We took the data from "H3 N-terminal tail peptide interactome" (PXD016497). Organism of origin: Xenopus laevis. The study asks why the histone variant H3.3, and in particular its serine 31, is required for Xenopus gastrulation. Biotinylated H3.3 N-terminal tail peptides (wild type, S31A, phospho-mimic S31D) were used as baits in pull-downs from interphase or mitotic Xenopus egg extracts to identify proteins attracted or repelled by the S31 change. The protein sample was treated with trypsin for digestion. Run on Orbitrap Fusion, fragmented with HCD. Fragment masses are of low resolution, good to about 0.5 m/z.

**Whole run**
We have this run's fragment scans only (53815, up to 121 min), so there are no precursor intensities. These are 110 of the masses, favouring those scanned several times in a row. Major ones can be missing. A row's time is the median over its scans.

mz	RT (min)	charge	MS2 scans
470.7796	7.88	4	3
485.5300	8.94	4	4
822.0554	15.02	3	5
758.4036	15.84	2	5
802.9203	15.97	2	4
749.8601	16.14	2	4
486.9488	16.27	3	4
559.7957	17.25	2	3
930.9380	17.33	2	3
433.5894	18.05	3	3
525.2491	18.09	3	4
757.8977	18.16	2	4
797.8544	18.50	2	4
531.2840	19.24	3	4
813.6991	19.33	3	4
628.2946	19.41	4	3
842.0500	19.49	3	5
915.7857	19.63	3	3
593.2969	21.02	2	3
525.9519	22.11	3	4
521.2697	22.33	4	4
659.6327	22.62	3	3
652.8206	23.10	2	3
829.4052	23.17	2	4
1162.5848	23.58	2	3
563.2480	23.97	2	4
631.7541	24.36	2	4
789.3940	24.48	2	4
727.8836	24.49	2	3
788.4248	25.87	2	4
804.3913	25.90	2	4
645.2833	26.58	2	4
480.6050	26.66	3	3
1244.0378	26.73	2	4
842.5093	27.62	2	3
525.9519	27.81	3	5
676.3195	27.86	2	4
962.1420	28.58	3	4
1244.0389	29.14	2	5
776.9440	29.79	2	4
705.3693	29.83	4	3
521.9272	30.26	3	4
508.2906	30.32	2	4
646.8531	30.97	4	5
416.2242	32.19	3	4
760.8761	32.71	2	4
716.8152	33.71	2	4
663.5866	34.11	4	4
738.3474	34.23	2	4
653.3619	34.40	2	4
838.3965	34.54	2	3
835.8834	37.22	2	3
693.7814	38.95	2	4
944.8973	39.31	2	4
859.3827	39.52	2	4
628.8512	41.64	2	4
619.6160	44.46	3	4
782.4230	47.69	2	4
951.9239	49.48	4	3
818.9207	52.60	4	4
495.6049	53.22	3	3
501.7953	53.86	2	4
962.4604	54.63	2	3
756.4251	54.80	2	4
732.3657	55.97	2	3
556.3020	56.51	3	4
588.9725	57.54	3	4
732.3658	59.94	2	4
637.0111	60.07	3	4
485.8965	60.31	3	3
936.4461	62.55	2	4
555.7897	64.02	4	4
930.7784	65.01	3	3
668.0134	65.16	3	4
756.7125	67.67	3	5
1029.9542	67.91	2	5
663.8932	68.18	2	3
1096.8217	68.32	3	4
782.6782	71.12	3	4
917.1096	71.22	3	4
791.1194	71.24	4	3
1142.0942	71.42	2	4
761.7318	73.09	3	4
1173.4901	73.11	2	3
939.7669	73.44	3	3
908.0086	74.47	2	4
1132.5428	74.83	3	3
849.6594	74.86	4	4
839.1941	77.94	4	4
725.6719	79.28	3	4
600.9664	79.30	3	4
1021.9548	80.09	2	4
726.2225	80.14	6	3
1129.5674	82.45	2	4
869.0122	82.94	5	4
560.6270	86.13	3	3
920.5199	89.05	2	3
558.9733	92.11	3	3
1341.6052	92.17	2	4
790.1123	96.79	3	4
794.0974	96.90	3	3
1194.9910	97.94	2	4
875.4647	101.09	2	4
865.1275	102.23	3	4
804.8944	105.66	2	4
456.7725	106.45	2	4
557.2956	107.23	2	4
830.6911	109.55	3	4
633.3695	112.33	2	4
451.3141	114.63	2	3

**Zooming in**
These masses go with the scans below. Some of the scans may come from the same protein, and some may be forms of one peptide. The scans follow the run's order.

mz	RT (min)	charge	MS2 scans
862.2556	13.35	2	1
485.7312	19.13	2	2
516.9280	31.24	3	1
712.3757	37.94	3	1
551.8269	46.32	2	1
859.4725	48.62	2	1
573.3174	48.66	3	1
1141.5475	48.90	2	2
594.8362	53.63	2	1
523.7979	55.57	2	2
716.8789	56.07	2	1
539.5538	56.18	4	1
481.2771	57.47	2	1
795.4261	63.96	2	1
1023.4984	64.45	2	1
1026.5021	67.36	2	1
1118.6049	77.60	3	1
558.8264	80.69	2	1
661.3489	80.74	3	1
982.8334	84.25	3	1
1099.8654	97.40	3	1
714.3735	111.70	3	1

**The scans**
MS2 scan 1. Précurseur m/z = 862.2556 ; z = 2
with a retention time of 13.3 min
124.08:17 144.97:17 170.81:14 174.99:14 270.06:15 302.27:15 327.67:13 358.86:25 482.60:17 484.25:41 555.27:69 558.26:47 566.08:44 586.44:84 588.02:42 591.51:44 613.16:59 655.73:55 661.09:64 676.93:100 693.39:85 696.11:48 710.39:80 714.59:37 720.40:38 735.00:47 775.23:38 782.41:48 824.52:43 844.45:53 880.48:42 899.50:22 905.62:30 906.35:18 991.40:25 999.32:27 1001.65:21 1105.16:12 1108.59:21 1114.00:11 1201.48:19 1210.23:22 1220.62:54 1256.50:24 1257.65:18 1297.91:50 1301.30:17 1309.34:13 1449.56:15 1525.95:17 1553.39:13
Fragment ions: -
Proposed sequence: no confident match

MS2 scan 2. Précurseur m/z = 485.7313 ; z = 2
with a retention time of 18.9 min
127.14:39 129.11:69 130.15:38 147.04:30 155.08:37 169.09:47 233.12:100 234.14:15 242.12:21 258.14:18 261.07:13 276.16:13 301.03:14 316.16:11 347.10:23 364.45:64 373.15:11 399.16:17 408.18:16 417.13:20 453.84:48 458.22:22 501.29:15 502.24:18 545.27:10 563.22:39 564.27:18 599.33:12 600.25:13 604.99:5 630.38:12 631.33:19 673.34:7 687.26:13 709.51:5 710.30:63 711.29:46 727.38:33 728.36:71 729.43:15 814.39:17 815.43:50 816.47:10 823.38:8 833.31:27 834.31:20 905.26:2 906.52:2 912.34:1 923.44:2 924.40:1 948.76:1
Fragment ions: 147.04 [y(1) +K], 276.16 [y(2) +E], 347.10 [y(3) +A], 563.22 [y(5) +SE], 710.30 [y(6) +F], 823.38 [y(7) +I], 261.07 [b(2) +M[Oxidation]I], 408.18 [b(3) +F], 129.11 [y(1)-H2O], 258.14 [y(2)-H2O], 458.22 [y(4)-H2O], 545.27 [y(5)-H2O], 233.12 [a(2)], 564.27 [y(5) 13C]
Proposed sequence: M[Oxidation]IFSEAEK
Confidence in the match: 0.99
Source protein: MGC82602 protein (MGC82602, Q6GPU5)

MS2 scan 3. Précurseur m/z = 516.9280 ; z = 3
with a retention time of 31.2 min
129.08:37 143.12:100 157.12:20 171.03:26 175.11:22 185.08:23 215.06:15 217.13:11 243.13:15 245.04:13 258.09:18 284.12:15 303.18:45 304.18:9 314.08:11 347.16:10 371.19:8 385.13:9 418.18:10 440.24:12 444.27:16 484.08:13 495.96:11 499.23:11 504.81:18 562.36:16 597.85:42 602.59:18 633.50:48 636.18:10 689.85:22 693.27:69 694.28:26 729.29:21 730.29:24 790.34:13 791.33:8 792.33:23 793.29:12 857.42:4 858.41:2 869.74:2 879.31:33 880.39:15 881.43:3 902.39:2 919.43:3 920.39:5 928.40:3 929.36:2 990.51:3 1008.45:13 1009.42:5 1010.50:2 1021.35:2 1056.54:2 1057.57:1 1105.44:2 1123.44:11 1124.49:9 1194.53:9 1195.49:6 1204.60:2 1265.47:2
Fragment ions: 175.11 [y(1) +R], 303.18 [y(2) +K], 418.18 [y(3) +D], 636.18 [y(5) +SM], 693.27 [y(6) +G], 347.16 [y(6)^2], 792.33 [y(7) +V], 879.31 [y(8) +S], 440.24 [y(8)^2], 1008.45 [y(9) +E], 504.81 [y(9)^2], 1123.44 [y(10) +D], 562.36 [y(10)^2], 1194.53 [y(11) +A], 597.85 [y(11)^2], 1265.47 [y(12) +A], 633.50 [y(12)^2], 689.85 [y(13)^2 +L], 171.03 [b(2) +GI], 284.12 [b(3) +L], 157.12 [y(1)-H2O], 1105.44 [y(10)-H2O], 143.12 [a(2)], 694.28 [y(6) 13C], 793.29 [y(7) 13C], 880.39 [y(8) 13C], 1009.42 [y(9) 13C], 1124.49 [y(10) 13C], 1195.49 [y(11) 13C]
Proposed sequence: GILAADESVGSMDKR
Confidence in the match: 0.99
Source protein: Fructose-bisphosphate aldolase (aldoc.L, Q9PSX0)

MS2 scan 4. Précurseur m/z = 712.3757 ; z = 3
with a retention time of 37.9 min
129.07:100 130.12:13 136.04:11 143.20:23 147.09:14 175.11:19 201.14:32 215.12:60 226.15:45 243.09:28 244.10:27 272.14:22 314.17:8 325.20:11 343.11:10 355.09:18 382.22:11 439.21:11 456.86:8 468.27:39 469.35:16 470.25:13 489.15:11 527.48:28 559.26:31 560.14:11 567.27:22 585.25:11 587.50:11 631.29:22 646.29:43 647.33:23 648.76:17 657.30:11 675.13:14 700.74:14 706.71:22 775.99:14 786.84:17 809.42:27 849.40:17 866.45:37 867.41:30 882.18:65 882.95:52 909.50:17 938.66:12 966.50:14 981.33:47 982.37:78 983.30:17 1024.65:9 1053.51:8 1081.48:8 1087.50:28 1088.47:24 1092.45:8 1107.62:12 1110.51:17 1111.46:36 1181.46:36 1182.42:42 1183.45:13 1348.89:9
Fragment ions: -
Proposed sequence: not identified

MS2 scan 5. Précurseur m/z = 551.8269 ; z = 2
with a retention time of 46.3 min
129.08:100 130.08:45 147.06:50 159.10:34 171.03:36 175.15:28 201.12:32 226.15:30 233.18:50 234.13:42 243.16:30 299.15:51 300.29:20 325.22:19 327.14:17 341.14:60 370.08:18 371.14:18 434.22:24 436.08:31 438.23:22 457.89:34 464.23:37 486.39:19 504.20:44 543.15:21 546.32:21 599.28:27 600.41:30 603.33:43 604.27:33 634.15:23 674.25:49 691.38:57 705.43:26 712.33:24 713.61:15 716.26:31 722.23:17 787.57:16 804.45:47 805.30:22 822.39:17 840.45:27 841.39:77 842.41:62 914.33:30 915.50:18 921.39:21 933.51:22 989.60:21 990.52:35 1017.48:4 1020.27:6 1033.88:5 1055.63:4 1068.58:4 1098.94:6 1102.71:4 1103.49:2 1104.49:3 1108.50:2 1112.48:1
Fragment ions: 147.06 [y(1) +K], 234.13 [y(2) +S], 434.22 [y(4) +SL], 691.38 [y(7) +SGL], 804.45 [y(8) +L], 989.60 [y(10) +GQ], 171.03 [b(2) +LG], 299.15 [b(3) +Q], 129.08 [y(1)-H2O], 486.39 [y(10)-H2O^2], 805.30 [y(8) 13C]
Proposed sequence: LGQLSGLSLSK
Confidence in the match: 0.99
Source protein: Mannosyl-oligosaccharide glucosidase (mogs.L, B1WBB6)

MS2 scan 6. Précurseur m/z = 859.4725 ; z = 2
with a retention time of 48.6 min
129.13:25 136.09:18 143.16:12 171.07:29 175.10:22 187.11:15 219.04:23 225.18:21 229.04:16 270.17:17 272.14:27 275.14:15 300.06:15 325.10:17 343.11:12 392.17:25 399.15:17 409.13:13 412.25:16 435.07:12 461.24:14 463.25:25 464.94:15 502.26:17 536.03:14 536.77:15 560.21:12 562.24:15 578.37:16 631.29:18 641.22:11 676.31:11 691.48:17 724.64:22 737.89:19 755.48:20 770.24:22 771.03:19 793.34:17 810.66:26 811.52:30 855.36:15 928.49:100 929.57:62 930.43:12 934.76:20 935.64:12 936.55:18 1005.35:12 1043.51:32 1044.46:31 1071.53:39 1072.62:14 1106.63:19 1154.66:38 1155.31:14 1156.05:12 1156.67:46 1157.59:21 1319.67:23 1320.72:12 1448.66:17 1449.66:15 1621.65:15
Fragment ions: 275.14 [y(2) +KK], 502.26 [y(4) +VQ], 631.29 [y(5) +E], 928.49 [y(8) +PSL], 464.94 [y(8)^2], 1043.51 [y(9) +D], 1156.67 [y(10) +L], 1319.67 [y(11) +Y], 1448.66 [y(12) +E], 171.07 [b(2) +VA], 270.17 [b(3) +V], 399.15 [b(4) +E], 562.24 [b(5) +Y], 143.16 [a(2)], 136.09 [immonium Y], 929.57 [y(8) 13C], 1157.59 [y(10) 13C], 1320.72 [y(11) 13C], 1449.66 [y(12) 13C]
Proposed sequence: VAVEYLDPSLEVQKK
Confidence in the match: 0.99
Source protein: Mitotic checkpoint protein BUB3 (bub3, Q9YGY3)

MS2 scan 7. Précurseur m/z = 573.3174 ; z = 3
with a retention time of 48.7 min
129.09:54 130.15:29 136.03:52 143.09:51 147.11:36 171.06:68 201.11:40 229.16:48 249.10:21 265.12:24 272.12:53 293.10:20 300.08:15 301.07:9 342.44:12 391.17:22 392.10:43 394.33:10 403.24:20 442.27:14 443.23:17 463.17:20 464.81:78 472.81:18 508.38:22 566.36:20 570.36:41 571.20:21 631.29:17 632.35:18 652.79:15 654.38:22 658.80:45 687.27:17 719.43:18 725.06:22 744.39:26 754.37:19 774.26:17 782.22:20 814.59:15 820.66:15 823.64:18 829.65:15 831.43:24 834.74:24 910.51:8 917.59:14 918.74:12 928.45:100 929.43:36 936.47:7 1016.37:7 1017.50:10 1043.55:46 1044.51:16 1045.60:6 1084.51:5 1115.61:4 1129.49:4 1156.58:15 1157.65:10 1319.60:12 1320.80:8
The same neutral mass as scan 6, at another charge and at about the same time. Recurring here: that scan's b(2), y(5), y(8), y(8)^2, y(9), y(10) and y(11).
Fragment ions: 147.11 [y(1) +K], 403.24 [y(3) +QK], 631.29 [y(5) +EV], 744.39 [y(6) +L], 831.43 [y(7) +S], 928.45 [y(8) +P], 464.81 [y(8)^2], 1043.55 [y(9) +D], 1156.58 [y(10) +L], 1319.60 [y(11) +Y], 725.06 [y(12)^2 +E], 774.26 [y(13)^2 +V], 171.06 [b(2) +VA], 658.80 [b(12)^2], 129.09 [y(1)-H2O], 910.51 [y(8)-H2O], 143.09 [a(2)], 136.03 [immonium Y], 929.43 [y(8) 13C], 1044.51 [y(9) 13C], 1157.65 [y(10) 13C]
Proposed sequence: VAVEYLDPSLEVQKK
Confidence in the match: 0.99
Source protein: Mitotic checkpoint protein BUB3 (bub3, Q9YGY3)

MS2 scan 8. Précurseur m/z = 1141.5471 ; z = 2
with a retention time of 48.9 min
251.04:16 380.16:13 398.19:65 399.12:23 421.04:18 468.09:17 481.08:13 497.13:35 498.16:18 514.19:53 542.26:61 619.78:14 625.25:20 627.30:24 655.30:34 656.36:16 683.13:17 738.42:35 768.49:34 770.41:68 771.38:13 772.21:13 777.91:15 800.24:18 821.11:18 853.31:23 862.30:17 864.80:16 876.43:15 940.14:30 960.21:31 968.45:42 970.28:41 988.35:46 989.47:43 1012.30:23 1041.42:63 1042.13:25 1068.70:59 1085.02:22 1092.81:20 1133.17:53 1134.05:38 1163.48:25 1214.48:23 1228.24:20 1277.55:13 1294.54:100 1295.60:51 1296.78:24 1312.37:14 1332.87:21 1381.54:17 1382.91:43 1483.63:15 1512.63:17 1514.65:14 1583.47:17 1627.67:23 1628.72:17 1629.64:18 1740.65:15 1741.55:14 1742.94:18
Fragment ions: 398.19 [y(4)], 497.13 [y(5) +V], 625.25 [y(6) +Q], 738.42 [y(7) +L], 853.31 [y(8) +D], 1294.54 [y(12)], 1381.54 [y(13) +S], 1512.63 [y(14) +M], 1627.67 [y(15) +D], 968.45 [y(18)^2 +GHI], 1041.42 [y(19)^2 +F], 1085.02 [y(20)^2 +S], 542.26 [b(5)], 655.30 [b(6) +I], 770.41 [b(7) +D], 988.35 [b(9) +MS], 1214.48 [b(11) +PE], 380.16 [y(4)-H2O], 1277.55 [y(12)-NH3], 627.30 [a(6)], 1068.70 [y(10) or b(20)^2], 399.12 [y(4) 13C], 656.36 [b(6) 13C], 771.38 [b(7) 13C], 1295.60 [y(12) 13C], 1628.72 [y(15) 13C]
Proposed sequence: ISFGHIDMSPESQDLQVHGGK
Confidence in the match: 0.99
Source protein: MGC82602 protein (MGC82602, Q6GPU5)

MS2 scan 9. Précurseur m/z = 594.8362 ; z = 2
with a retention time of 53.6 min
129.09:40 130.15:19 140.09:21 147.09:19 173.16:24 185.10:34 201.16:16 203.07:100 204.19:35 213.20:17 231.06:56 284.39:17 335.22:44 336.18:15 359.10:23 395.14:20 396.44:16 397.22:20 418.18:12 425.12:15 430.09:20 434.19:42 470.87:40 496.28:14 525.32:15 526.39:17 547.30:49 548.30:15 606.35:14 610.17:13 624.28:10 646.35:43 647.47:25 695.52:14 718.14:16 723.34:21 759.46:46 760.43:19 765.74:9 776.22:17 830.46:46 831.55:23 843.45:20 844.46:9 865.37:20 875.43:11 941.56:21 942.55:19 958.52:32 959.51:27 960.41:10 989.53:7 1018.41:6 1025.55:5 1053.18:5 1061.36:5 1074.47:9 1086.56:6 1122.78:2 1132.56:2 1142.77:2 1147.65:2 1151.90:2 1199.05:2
Fragment ions: 147.09 [y(1) +K], 335.22 [y(3) +MG], 434.19 [y(4) +V], 547.30 [y(5) +I], 646.35 [y(6) +V], 759.46 [y(7) +L], 830.46 [y(8) +A], 958.52 [y(9) +Q], 231.06 [b(2) +TE], 359.10 [b(3) +Q], 430.09 [b(4) +A], 129.09 [y(1)-H2O], 213.20 [b(2)-H2O], 525.32 [b(5)-H2O], 624.28 [b(6)-H2O], 1025.55 [b(10)-NH3], 203.07 [a(2)], 548.30 [y(5) 13C], 760.43 [y(7) 13C], 831.55 [y(8) 13C]
Proposed sequence: TEQALVIVMGK
Confidence in the match: 0.99
Source protein: Profilin (pfn1.L, Q3KQ82)

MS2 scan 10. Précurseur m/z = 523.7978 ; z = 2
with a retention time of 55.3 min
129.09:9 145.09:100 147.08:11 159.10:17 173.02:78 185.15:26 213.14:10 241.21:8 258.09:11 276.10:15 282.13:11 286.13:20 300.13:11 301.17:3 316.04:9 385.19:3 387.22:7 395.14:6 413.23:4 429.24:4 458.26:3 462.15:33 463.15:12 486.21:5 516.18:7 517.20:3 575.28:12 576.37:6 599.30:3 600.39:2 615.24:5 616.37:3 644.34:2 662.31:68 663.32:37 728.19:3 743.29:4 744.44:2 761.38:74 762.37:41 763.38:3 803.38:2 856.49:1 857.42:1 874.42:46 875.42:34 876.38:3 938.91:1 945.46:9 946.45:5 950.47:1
Fragment ions: 147.08 [y(1) +K], 276.10 [y(2) +E], 462.15 [y(3) +W], 575.28 [y(4) +L], 662.31 [y(5) +S], 761.38 [y(6) +V], 874.42 [y(7) +I], 945.46 [y(8) +A], 173.02 [b(2) +TA], 286.13 [b(3) +I], 385.19 [b(4) +V], 129.09 [y(1)-H2O], 644.34 [y(5)-H2O], 743.29 [y(6)-H2O], 856.49 [y(7)-H2O], 145.09 [a(2)], 258.09 [a(3) or y(2)-H2O], 159.10 [immonium W], 463.15 [y(3) 13C], 576.37 [y(4) 13C], 663.32 [y(5) 13C], 762.37 [y(6) 13C], 946.45 [y(8) 13C]
Proposed sequence: TAIVSLWEK
Confidence in the match: 0.99
Source protein: MGC82602 protein (MGC82602, Q6GPU5)

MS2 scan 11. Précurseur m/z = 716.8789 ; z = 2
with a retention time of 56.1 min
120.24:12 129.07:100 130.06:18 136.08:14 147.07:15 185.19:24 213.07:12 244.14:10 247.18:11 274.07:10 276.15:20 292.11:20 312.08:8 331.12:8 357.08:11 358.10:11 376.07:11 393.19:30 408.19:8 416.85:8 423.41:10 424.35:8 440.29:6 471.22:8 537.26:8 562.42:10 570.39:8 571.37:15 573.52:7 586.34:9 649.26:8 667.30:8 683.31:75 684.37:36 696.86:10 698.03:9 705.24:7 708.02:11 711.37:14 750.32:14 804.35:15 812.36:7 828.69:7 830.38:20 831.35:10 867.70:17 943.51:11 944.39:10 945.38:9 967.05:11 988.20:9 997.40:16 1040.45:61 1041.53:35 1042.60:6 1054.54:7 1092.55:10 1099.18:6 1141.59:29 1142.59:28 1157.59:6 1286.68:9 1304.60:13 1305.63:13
Fragment ions: 147.07 [y(1) +K], 276.15 [y(2) +E], 586.34 [y(4) +YF], 683.31 [y(5) +P], 830.38 [y(6) +F], 943.51 [y(7) +L], 1040.45 [y(8) +P], 1141.59 [y(9) +T], 571.37 [y(9)^2], 1304.60 [y(10) +Y], 292.11 [b(2) +KY], 393.19 [b(3) +T], 750.32 [b(6) +PLF], 1157.59 [b(9) +PYF], 1286.68 [b(10) +E], 129.07 [y(1)-H2O], 812.36 [y(6)-H2O], 562.42 [y(9)-H2O^2], 274.07 [b(2)-H2O], 376.07 [b(3)-NH3], 570.39 [b(9)-H2O^2], 708.02 [p-H2O^2], 136.08 [immonium Y], 684.37 [y(5) 13C], 831.35 [y(6) 13C], 1041.53 [y(8) 13C], 1305.63 [y(10) 13C]
Proposed sequence: KYTPLFPYFEK
Confidence in the match: 0.99
Source protein: Isoleucine--tRNA ligase, cytoplasmic (iars1.S, Q6P284)

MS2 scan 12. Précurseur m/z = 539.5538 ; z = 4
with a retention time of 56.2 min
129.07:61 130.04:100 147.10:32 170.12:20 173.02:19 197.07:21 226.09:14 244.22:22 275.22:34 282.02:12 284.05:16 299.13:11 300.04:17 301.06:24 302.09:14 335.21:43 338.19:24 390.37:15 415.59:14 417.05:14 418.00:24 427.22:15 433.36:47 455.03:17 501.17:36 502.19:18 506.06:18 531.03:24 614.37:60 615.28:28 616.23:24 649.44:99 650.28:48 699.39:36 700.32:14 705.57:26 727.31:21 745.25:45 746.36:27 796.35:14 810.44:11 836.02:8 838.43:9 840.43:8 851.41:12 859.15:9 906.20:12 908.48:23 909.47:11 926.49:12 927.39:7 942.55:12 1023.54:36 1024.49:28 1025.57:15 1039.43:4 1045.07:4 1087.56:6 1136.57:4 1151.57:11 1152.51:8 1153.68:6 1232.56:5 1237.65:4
Fragment ions: 147.10 [y(1) +K], 275.22 [y(2) +K], 390.37 [y(3) +D], 1087.56 [y(9)], 649.44 [y(11)^2 +PI], 433.36 [y(11)^3], 338.19 [b(3) +SIH], 501.17 [b(4) +Y], 614.37 [b(5) +L], 745.25 [b(6) +M], 129.07 [y(1)-H2O], 130.04 [y(1)-NH3], 727.31 [b(6)-H2O], 840.43 [b(7)-H2O], 173.02 [a(2)], 615.28 [b(5) 13C], 746.36 [b(6) 13C]
Proposed sequence: SIHYLMLPIAREDLIDKK
Confidence in the match: 0.99
Source protein: Isoleucine--tRNA ligase, cytoplasmic (iars1.S, Q6P284)

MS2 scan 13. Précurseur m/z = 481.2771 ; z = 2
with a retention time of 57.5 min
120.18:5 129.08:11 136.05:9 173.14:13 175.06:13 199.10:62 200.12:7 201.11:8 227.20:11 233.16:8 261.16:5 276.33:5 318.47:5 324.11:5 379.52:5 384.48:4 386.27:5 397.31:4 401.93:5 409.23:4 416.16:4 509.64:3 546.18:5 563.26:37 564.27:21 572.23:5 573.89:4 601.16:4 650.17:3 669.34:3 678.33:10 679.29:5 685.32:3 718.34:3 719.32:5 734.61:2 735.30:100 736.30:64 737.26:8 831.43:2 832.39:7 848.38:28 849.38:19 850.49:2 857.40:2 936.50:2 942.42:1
Fragment ions: 175.06 [y(1) +R], 416.16 [y(3) +QL], 563.26 [y(4) +F], 678.33 [y(5) +D], 735.30 [y(6) +G], 848.38 [y(7) +L], 227.20 [b(2) +LL], 718.34 [y(6)-NH3], 831.43 [y(7)-NH3], 199.10 [a(2)], 679.29 [y(5) 13C], 849.38 [y(7) 13C]
Proposed sequence: LLGDFQLR
Confidence in the match: 0.99
Source protein: ATP-binding cassette sub-family E member 1 (abce1.S, Q7ZWZ3)

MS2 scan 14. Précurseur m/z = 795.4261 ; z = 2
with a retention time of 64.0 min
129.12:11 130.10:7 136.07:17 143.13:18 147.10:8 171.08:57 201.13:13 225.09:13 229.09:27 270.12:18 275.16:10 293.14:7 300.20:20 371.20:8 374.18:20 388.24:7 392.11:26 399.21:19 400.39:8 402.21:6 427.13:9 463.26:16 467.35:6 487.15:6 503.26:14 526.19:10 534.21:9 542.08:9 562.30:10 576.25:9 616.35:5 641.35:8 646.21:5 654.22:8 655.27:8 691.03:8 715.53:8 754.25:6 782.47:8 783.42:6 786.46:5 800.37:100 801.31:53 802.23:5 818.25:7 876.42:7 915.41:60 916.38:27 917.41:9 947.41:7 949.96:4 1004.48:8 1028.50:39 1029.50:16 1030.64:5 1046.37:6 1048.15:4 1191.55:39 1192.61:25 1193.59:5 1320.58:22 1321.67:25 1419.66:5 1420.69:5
Against scan 7, this peptide measures about 128.09 Da lighter. Shared peaks include scan 7's b(2) and y(1). Shifted by that mass: scan 7's y(3) to 275.16 (y(2) here), y(5) to 503.26 (y(4) here), y(6) to 616.35 (y(5) here), y(8) to 800.37 (y(7) here), y(9) to 915.41 (y(8) here).
Fragment ions: 147.10 [y(1) +K], 275.16 [y(2) +Q], 374.18 [y(3) +V], 503.26 [y(4) +E], 616.35 [y(5) +L], 800.37 [y(7) +PS], 915.41 [y(8) +D], 1028.50 [y(9) +L], 1191.55 [y(10) +Y], 1320.58 [y(11) +E], 1419.66 [y(12) +V], 171.08 [b(2) +VA], 270.12 [b(3) +V], 399.21 [b(4) +E], 562.30 [b(5) +Y], 129.12 [y(1)-H2O], 782.47 [y(7)-H2O], 143.13 [a(2)], 371.20 [a(4)], 534.21 [a(5)], 786.46 [p-H2O^2], 136.07 [immonium Y], 801.31 [y(7) 13C], 916.38 [y(8) 13C], 1029.50 [y(9) 13C], 1192.61 [y(10) 13C], 1420.69 [y(12) 13C]
Proposed sequence: VAVEYLDPSLEVQK
Confidence in the match: 0.99
Source protein: Mitotic checkpoint protein BUB3 (bub3, Q9YGY3)

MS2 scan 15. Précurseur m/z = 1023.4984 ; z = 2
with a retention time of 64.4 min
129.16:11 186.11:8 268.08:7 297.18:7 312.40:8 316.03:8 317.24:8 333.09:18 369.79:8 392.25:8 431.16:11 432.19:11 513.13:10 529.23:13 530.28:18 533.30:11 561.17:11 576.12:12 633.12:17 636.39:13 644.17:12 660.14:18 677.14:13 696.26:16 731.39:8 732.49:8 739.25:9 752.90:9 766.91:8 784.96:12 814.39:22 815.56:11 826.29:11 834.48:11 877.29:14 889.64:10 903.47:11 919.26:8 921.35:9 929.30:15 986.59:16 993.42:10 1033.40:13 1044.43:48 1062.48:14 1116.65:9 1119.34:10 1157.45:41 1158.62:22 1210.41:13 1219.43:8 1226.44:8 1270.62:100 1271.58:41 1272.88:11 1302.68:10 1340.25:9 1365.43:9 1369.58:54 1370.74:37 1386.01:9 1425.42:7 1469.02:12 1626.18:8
Fragment ions: 333.09 [y(3) +GTR], 432.19 [y(4) +V], 529.23 [y(5) +P], 814.39 [y(8) +NGN], 929.30 [y(9) +D], 1044.43 [y(10) +D], 1157.45 [y(11) +I], 1270.62 [y(12) +L], 1369.58 [y(13) +V], 677.14 [b(6)], 316.03 [y(3)-NH3], 561.17 [b(5)-NH3], 660.14 [b(6)-NH3], 815.56 [y(8) 13C], 1158.62 [y(11) 13C], 1271.58 [y(12) 13C], 1370.74 [y(13) 13C]
Proposed sequence: FDSNNVVLIDDNGNPVGTR
Confidence in the match: 0.99
Source protein: Large ribosomal subunit protein uL14m (mrpl14.L, A0A1L8G711)

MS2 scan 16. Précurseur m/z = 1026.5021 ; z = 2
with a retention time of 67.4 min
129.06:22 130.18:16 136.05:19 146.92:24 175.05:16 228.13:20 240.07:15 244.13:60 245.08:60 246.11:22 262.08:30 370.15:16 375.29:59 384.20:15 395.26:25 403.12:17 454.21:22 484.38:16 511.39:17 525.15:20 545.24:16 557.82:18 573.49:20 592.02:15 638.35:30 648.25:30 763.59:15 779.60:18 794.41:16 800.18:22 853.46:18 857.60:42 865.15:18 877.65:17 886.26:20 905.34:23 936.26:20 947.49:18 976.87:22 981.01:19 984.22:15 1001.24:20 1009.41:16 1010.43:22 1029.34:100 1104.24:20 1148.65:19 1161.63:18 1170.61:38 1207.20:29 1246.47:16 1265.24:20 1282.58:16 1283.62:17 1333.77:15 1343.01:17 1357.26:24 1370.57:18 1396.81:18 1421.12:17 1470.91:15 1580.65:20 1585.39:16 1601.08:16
Fragment ions: -
Proposed sequence: unknown

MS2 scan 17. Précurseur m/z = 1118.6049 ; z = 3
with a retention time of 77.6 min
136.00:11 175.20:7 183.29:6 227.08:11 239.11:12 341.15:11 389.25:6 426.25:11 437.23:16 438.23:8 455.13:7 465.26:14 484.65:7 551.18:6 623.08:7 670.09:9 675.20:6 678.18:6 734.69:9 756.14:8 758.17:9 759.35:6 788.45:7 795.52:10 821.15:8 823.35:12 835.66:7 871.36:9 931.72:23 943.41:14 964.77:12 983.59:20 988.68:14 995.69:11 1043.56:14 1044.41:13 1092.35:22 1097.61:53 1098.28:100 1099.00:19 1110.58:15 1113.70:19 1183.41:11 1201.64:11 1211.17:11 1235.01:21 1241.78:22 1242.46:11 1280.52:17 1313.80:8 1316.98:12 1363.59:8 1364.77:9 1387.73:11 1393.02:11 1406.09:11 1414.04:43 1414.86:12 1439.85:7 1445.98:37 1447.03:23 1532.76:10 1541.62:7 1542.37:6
Fragment ions: -
Proposed sequence: no confident match

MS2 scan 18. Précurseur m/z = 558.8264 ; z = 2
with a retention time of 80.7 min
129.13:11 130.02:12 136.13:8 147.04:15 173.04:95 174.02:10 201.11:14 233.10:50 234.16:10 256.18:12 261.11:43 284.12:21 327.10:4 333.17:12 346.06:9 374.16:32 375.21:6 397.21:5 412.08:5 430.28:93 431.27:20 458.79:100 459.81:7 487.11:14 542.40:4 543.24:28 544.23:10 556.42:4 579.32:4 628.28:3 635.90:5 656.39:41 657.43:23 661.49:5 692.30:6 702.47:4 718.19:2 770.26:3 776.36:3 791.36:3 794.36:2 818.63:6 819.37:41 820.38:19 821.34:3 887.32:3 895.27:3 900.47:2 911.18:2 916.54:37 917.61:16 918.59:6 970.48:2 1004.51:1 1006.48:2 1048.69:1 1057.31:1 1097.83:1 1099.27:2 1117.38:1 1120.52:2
Fragment ions: 147.04 [y(1) +K], 333.17 [y(2) +W], 430.28 [y(3) +P], 543.24 [y(4) +L], 656.39 [y(5) +I], 819.37 [y(6) +Y], 916.54 [y(7) +P], 458.79 [y(7)^2], 201.11 [b(2) +SL], 970.48 [b(8)], 129.13 [y(1)-H2O], 130.02 [y(1)-NH3], 556.42 [b(5)-H2O], 173.04 [a(2)], 136.13 [immonium Y], 431.27 [y(3) 13C], 544.23 [y(4) 13C], 657.43 [y(5) 13C], 820.38 [y(6) 13C], 917.61 [y(7) 13C]
Proposed sequence: SLPYILPWK
Confidence in the match: 0.99
Source protein: Gametocyte specific factor 1 L homeolog isoform X1 (gtsf1.L, A0A8J0UCM1)

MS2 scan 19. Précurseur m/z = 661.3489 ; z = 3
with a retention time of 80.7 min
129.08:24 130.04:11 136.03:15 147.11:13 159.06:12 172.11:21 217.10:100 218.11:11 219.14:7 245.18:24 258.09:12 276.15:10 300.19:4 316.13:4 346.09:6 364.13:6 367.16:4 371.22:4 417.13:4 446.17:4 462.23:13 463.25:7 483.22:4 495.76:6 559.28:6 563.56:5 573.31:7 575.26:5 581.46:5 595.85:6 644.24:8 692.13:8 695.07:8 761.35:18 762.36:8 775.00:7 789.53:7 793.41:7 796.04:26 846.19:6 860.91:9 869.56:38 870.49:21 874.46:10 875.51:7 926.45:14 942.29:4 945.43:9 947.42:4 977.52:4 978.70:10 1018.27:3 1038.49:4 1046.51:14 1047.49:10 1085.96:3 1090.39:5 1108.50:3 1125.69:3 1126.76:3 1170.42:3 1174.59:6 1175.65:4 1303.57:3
Relative to scan 10, this peptide measures about 935.44 Da heavier. Shared peaks include scan 10's y(1), y(2), y(3), y(4), y(6), y(7) and y(8). Shifted by that mass: scan 10's b(2) to 1108.50 (b(10) here).
Fragment ions: 147.11 [y(1) +K], 276.15 [y(2) +E], 462.23 [y(3) +W], 575.26 [y(4) +L], 761.35 [y(6) +VS], 874.46 [y(7) +I], 945.43 [y(8) +A], 1046.51 [y(9) +T], 1174.59 [y(10) +K], 796.04 [y(14)^2], 869.56 [y(15)^2 +F], 926.45 [y(16)^2 +I], 245.18 [b(2) +MI], 1108.50 [b(10)], 129.08 [y(1)-H2O], 258.09 [y(2)-H2O], 217.10 [a(2)], 364.13 [a(3)], 860.91 [y(15)-NH3^2 or y(15)-H2O^2], 159.06 [immonium W], 762.36 [y(6) 13C], 875.51 [y(7) 13C], 1047.49 [y(9) 13C], 1175.65 [y(10) 13C]
Proposed sequence: MIFSEAEKTAIVSLWEK
Confidence in the match: 0.99
Source protein: MGC82602 protein (MGC82602, Q6GPU5)

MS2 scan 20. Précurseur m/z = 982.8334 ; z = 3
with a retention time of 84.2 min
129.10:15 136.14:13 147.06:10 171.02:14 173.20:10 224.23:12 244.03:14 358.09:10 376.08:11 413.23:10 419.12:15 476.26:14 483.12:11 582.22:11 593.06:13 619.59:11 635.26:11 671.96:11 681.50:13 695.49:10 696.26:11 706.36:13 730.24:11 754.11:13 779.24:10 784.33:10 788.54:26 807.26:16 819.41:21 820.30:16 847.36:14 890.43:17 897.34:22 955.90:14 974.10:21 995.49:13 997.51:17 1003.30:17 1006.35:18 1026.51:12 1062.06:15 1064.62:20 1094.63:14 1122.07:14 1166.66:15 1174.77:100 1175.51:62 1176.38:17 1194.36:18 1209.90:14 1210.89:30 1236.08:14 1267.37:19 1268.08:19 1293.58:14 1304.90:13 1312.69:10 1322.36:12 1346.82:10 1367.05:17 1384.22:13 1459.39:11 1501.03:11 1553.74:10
Fragment ions: 147.06 [y(1) +K], 419.12 [y(4) +QGS], 635.26 [y(6) +TD], 706.36 [y(7) +A], 819.41 [y(8) +L], 890.43 [y(9) +A], 779.24 [y(15)^2], 997.51 [y(19)^2], 1062.06 [y(20)^2 +Q], 1174.77 [y(22)^2 +PE], 1267.37 [y(24)^2 +NA], 171.02 [b(2) +VA], 696.26 [b(7)], 1293.58 [b(12)], 955.90 [b(18)^2], 1064.62 [b(20)^2 +FA], 129.10 [y(1)-H2O], 582.22 [b(6)-NH3], 1006.35 [b(10)-H2O], 807.26 [b(8)-H2O or y(23)^3]
Proposed sequence: VANENAPEQALRPAFLSTFALATDQGSK
Confidence in the match: 0.99
Source protein: Ragulator complex protein LAMTOR3-A (lamtor3-a, Q7T0V2)

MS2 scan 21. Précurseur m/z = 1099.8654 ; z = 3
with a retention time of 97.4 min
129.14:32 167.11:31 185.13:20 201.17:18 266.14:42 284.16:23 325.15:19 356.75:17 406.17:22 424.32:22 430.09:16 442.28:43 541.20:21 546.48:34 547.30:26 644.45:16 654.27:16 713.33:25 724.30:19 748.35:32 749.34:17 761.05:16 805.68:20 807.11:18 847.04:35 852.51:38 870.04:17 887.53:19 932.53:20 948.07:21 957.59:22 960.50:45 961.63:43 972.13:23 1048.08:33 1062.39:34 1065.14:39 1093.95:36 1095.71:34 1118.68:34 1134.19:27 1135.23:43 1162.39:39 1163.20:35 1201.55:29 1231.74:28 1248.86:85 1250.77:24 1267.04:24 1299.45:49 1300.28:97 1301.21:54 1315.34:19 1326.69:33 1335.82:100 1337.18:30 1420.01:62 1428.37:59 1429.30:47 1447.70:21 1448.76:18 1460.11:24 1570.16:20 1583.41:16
Fragment ions: 546.48 [y(4)], 748.35 [y(6) +SD], 960.50 [y(8) +LV], 1118.68 [y(10) +SA], 1231.74 [y(11) +I], 1447.70 [y(13) +SE], 1162.39 [y(22)^2], 1248.86 [y(24)^2 +TA], 1300.28 [y(25)^2 +C], 1335.82 [y(26)^2 +A], 1570.16 [y(30)^2], 442.28 [b(5)], 129.14 [y(1)-H2O], 644.45 [y(5)-NH3], 325.15 [b(4)-H2O], 424.32 [b(5)-H2O or y(7)^2], 1134.19 [y(21)^2 or b(23)^2], 1093.95 [p-H2O^3], 749.34 [y(6) 13C], 1448.76 [y(13) 13C]
Proposed sequence: GTPSVWACTAGGTFNN[Deamidated]ITASEISALVSDNREK
Confidence in the match: 0.45
Also possible: GTPSVWACTAGGTFN[Deamidated]NITASEISALVSDNREK, 0.35; something unlisted, 0.20
The site of the modification is ambiguous.
Source protein: Profilin (pfn1.L, Q3KQ82), if the peptide is right

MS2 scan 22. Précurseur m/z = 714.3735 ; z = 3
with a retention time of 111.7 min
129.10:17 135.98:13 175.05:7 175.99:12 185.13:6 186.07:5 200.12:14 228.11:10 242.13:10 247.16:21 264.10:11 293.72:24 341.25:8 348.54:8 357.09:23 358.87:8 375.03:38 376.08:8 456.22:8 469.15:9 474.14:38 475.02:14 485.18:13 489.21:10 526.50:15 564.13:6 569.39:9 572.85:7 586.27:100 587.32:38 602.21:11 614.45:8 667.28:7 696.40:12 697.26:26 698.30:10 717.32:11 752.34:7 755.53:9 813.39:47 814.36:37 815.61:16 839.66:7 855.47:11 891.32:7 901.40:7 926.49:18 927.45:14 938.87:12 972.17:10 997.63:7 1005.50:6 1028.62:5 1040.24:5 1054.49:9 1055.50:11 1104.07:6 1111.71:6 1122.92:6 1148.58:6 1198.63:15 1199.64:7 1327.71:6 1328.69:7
Fragment ions: -
Proposed sequence: unidentified

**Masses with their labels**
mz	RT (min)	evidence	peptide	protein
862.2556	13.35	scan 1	unknown	-
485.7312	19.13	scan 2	M[Oxidation]IFSEAEK	MGC82602 protein (Q6GPU5)
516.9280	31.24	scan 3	GILAADESVGSMDKR	aldoc.L
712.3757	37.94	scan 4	unknown	-
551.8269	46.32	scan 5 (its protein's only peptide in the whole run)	LGQLSGLSLSK	mogs.L (rests on one peptide)
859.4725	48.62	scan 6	VAVEYLDPSLEVQKK	bub3
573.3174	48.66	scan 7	VAVEYLDPSLEVQKK	bub3
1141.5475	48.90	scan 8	ISFGHIDMSPESQDLQVHGGK	MGC82602 protein (Q6GPU5)
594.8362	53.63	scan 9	TEQALVIVMGK	pfn1.L
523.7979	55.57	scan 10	TAIVSLWEK	MGC82602 protein (Q6GPU5)
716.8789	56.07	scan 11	KYTPLFPYFEK	iars1.S
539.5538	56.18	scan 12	SIHYLMLPIAREDLIDKK	iars1.S
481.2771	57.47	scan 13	LLGDFQLR	abce1.S
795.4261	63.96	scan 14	VAVEYLDPSLEVQK	bub3
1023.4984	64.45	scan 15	FDSNNVVLIDDNGNPVGTR	mrpl14.L
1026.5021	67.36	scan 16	unknown	-
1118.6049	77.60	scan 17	unknown	-
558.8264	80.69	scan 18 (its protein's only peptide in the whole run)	SLPYILPWK	gtsf1.L (rests on one peptide)
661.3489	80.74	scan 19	MIFSEAEKTAIVSLWEK	MGC82602 protein (Q6GPU5)
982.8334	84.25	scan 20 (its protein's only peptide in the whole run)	VANENAPEQALRPAFLSTFALATDQGSK	lamtor3-a (rests on one peptide)
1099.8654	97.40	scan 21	GTPSVWACTAGGTFNN[Deamidated]ITASEISALVSDNREK (only a guess)	pfn1.L, if the peptide is right
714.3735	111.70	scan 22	unknown	-

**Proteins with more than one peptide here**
- Scans 2, 8, 10 and 19: 4 peptides of MGC82602 protein (MGC82602, Q6GPU5). These scans cover residues 1-17 and 42-62 of its 142 residues.
- Scans 6, 7 and 14: 2 peptides of Mitotic checkpoint protein BUB3 (bub3, Q9YGY3). These scans cover residues 209-223 of its 330 residues.
- Scans 11 and 12: 2 peptides of Isoleucine--tRNA ligase, cytoplasmic (iars1.S, Q6P284). These scans cover residues 288-298 and 800-817 of its 1259 residues.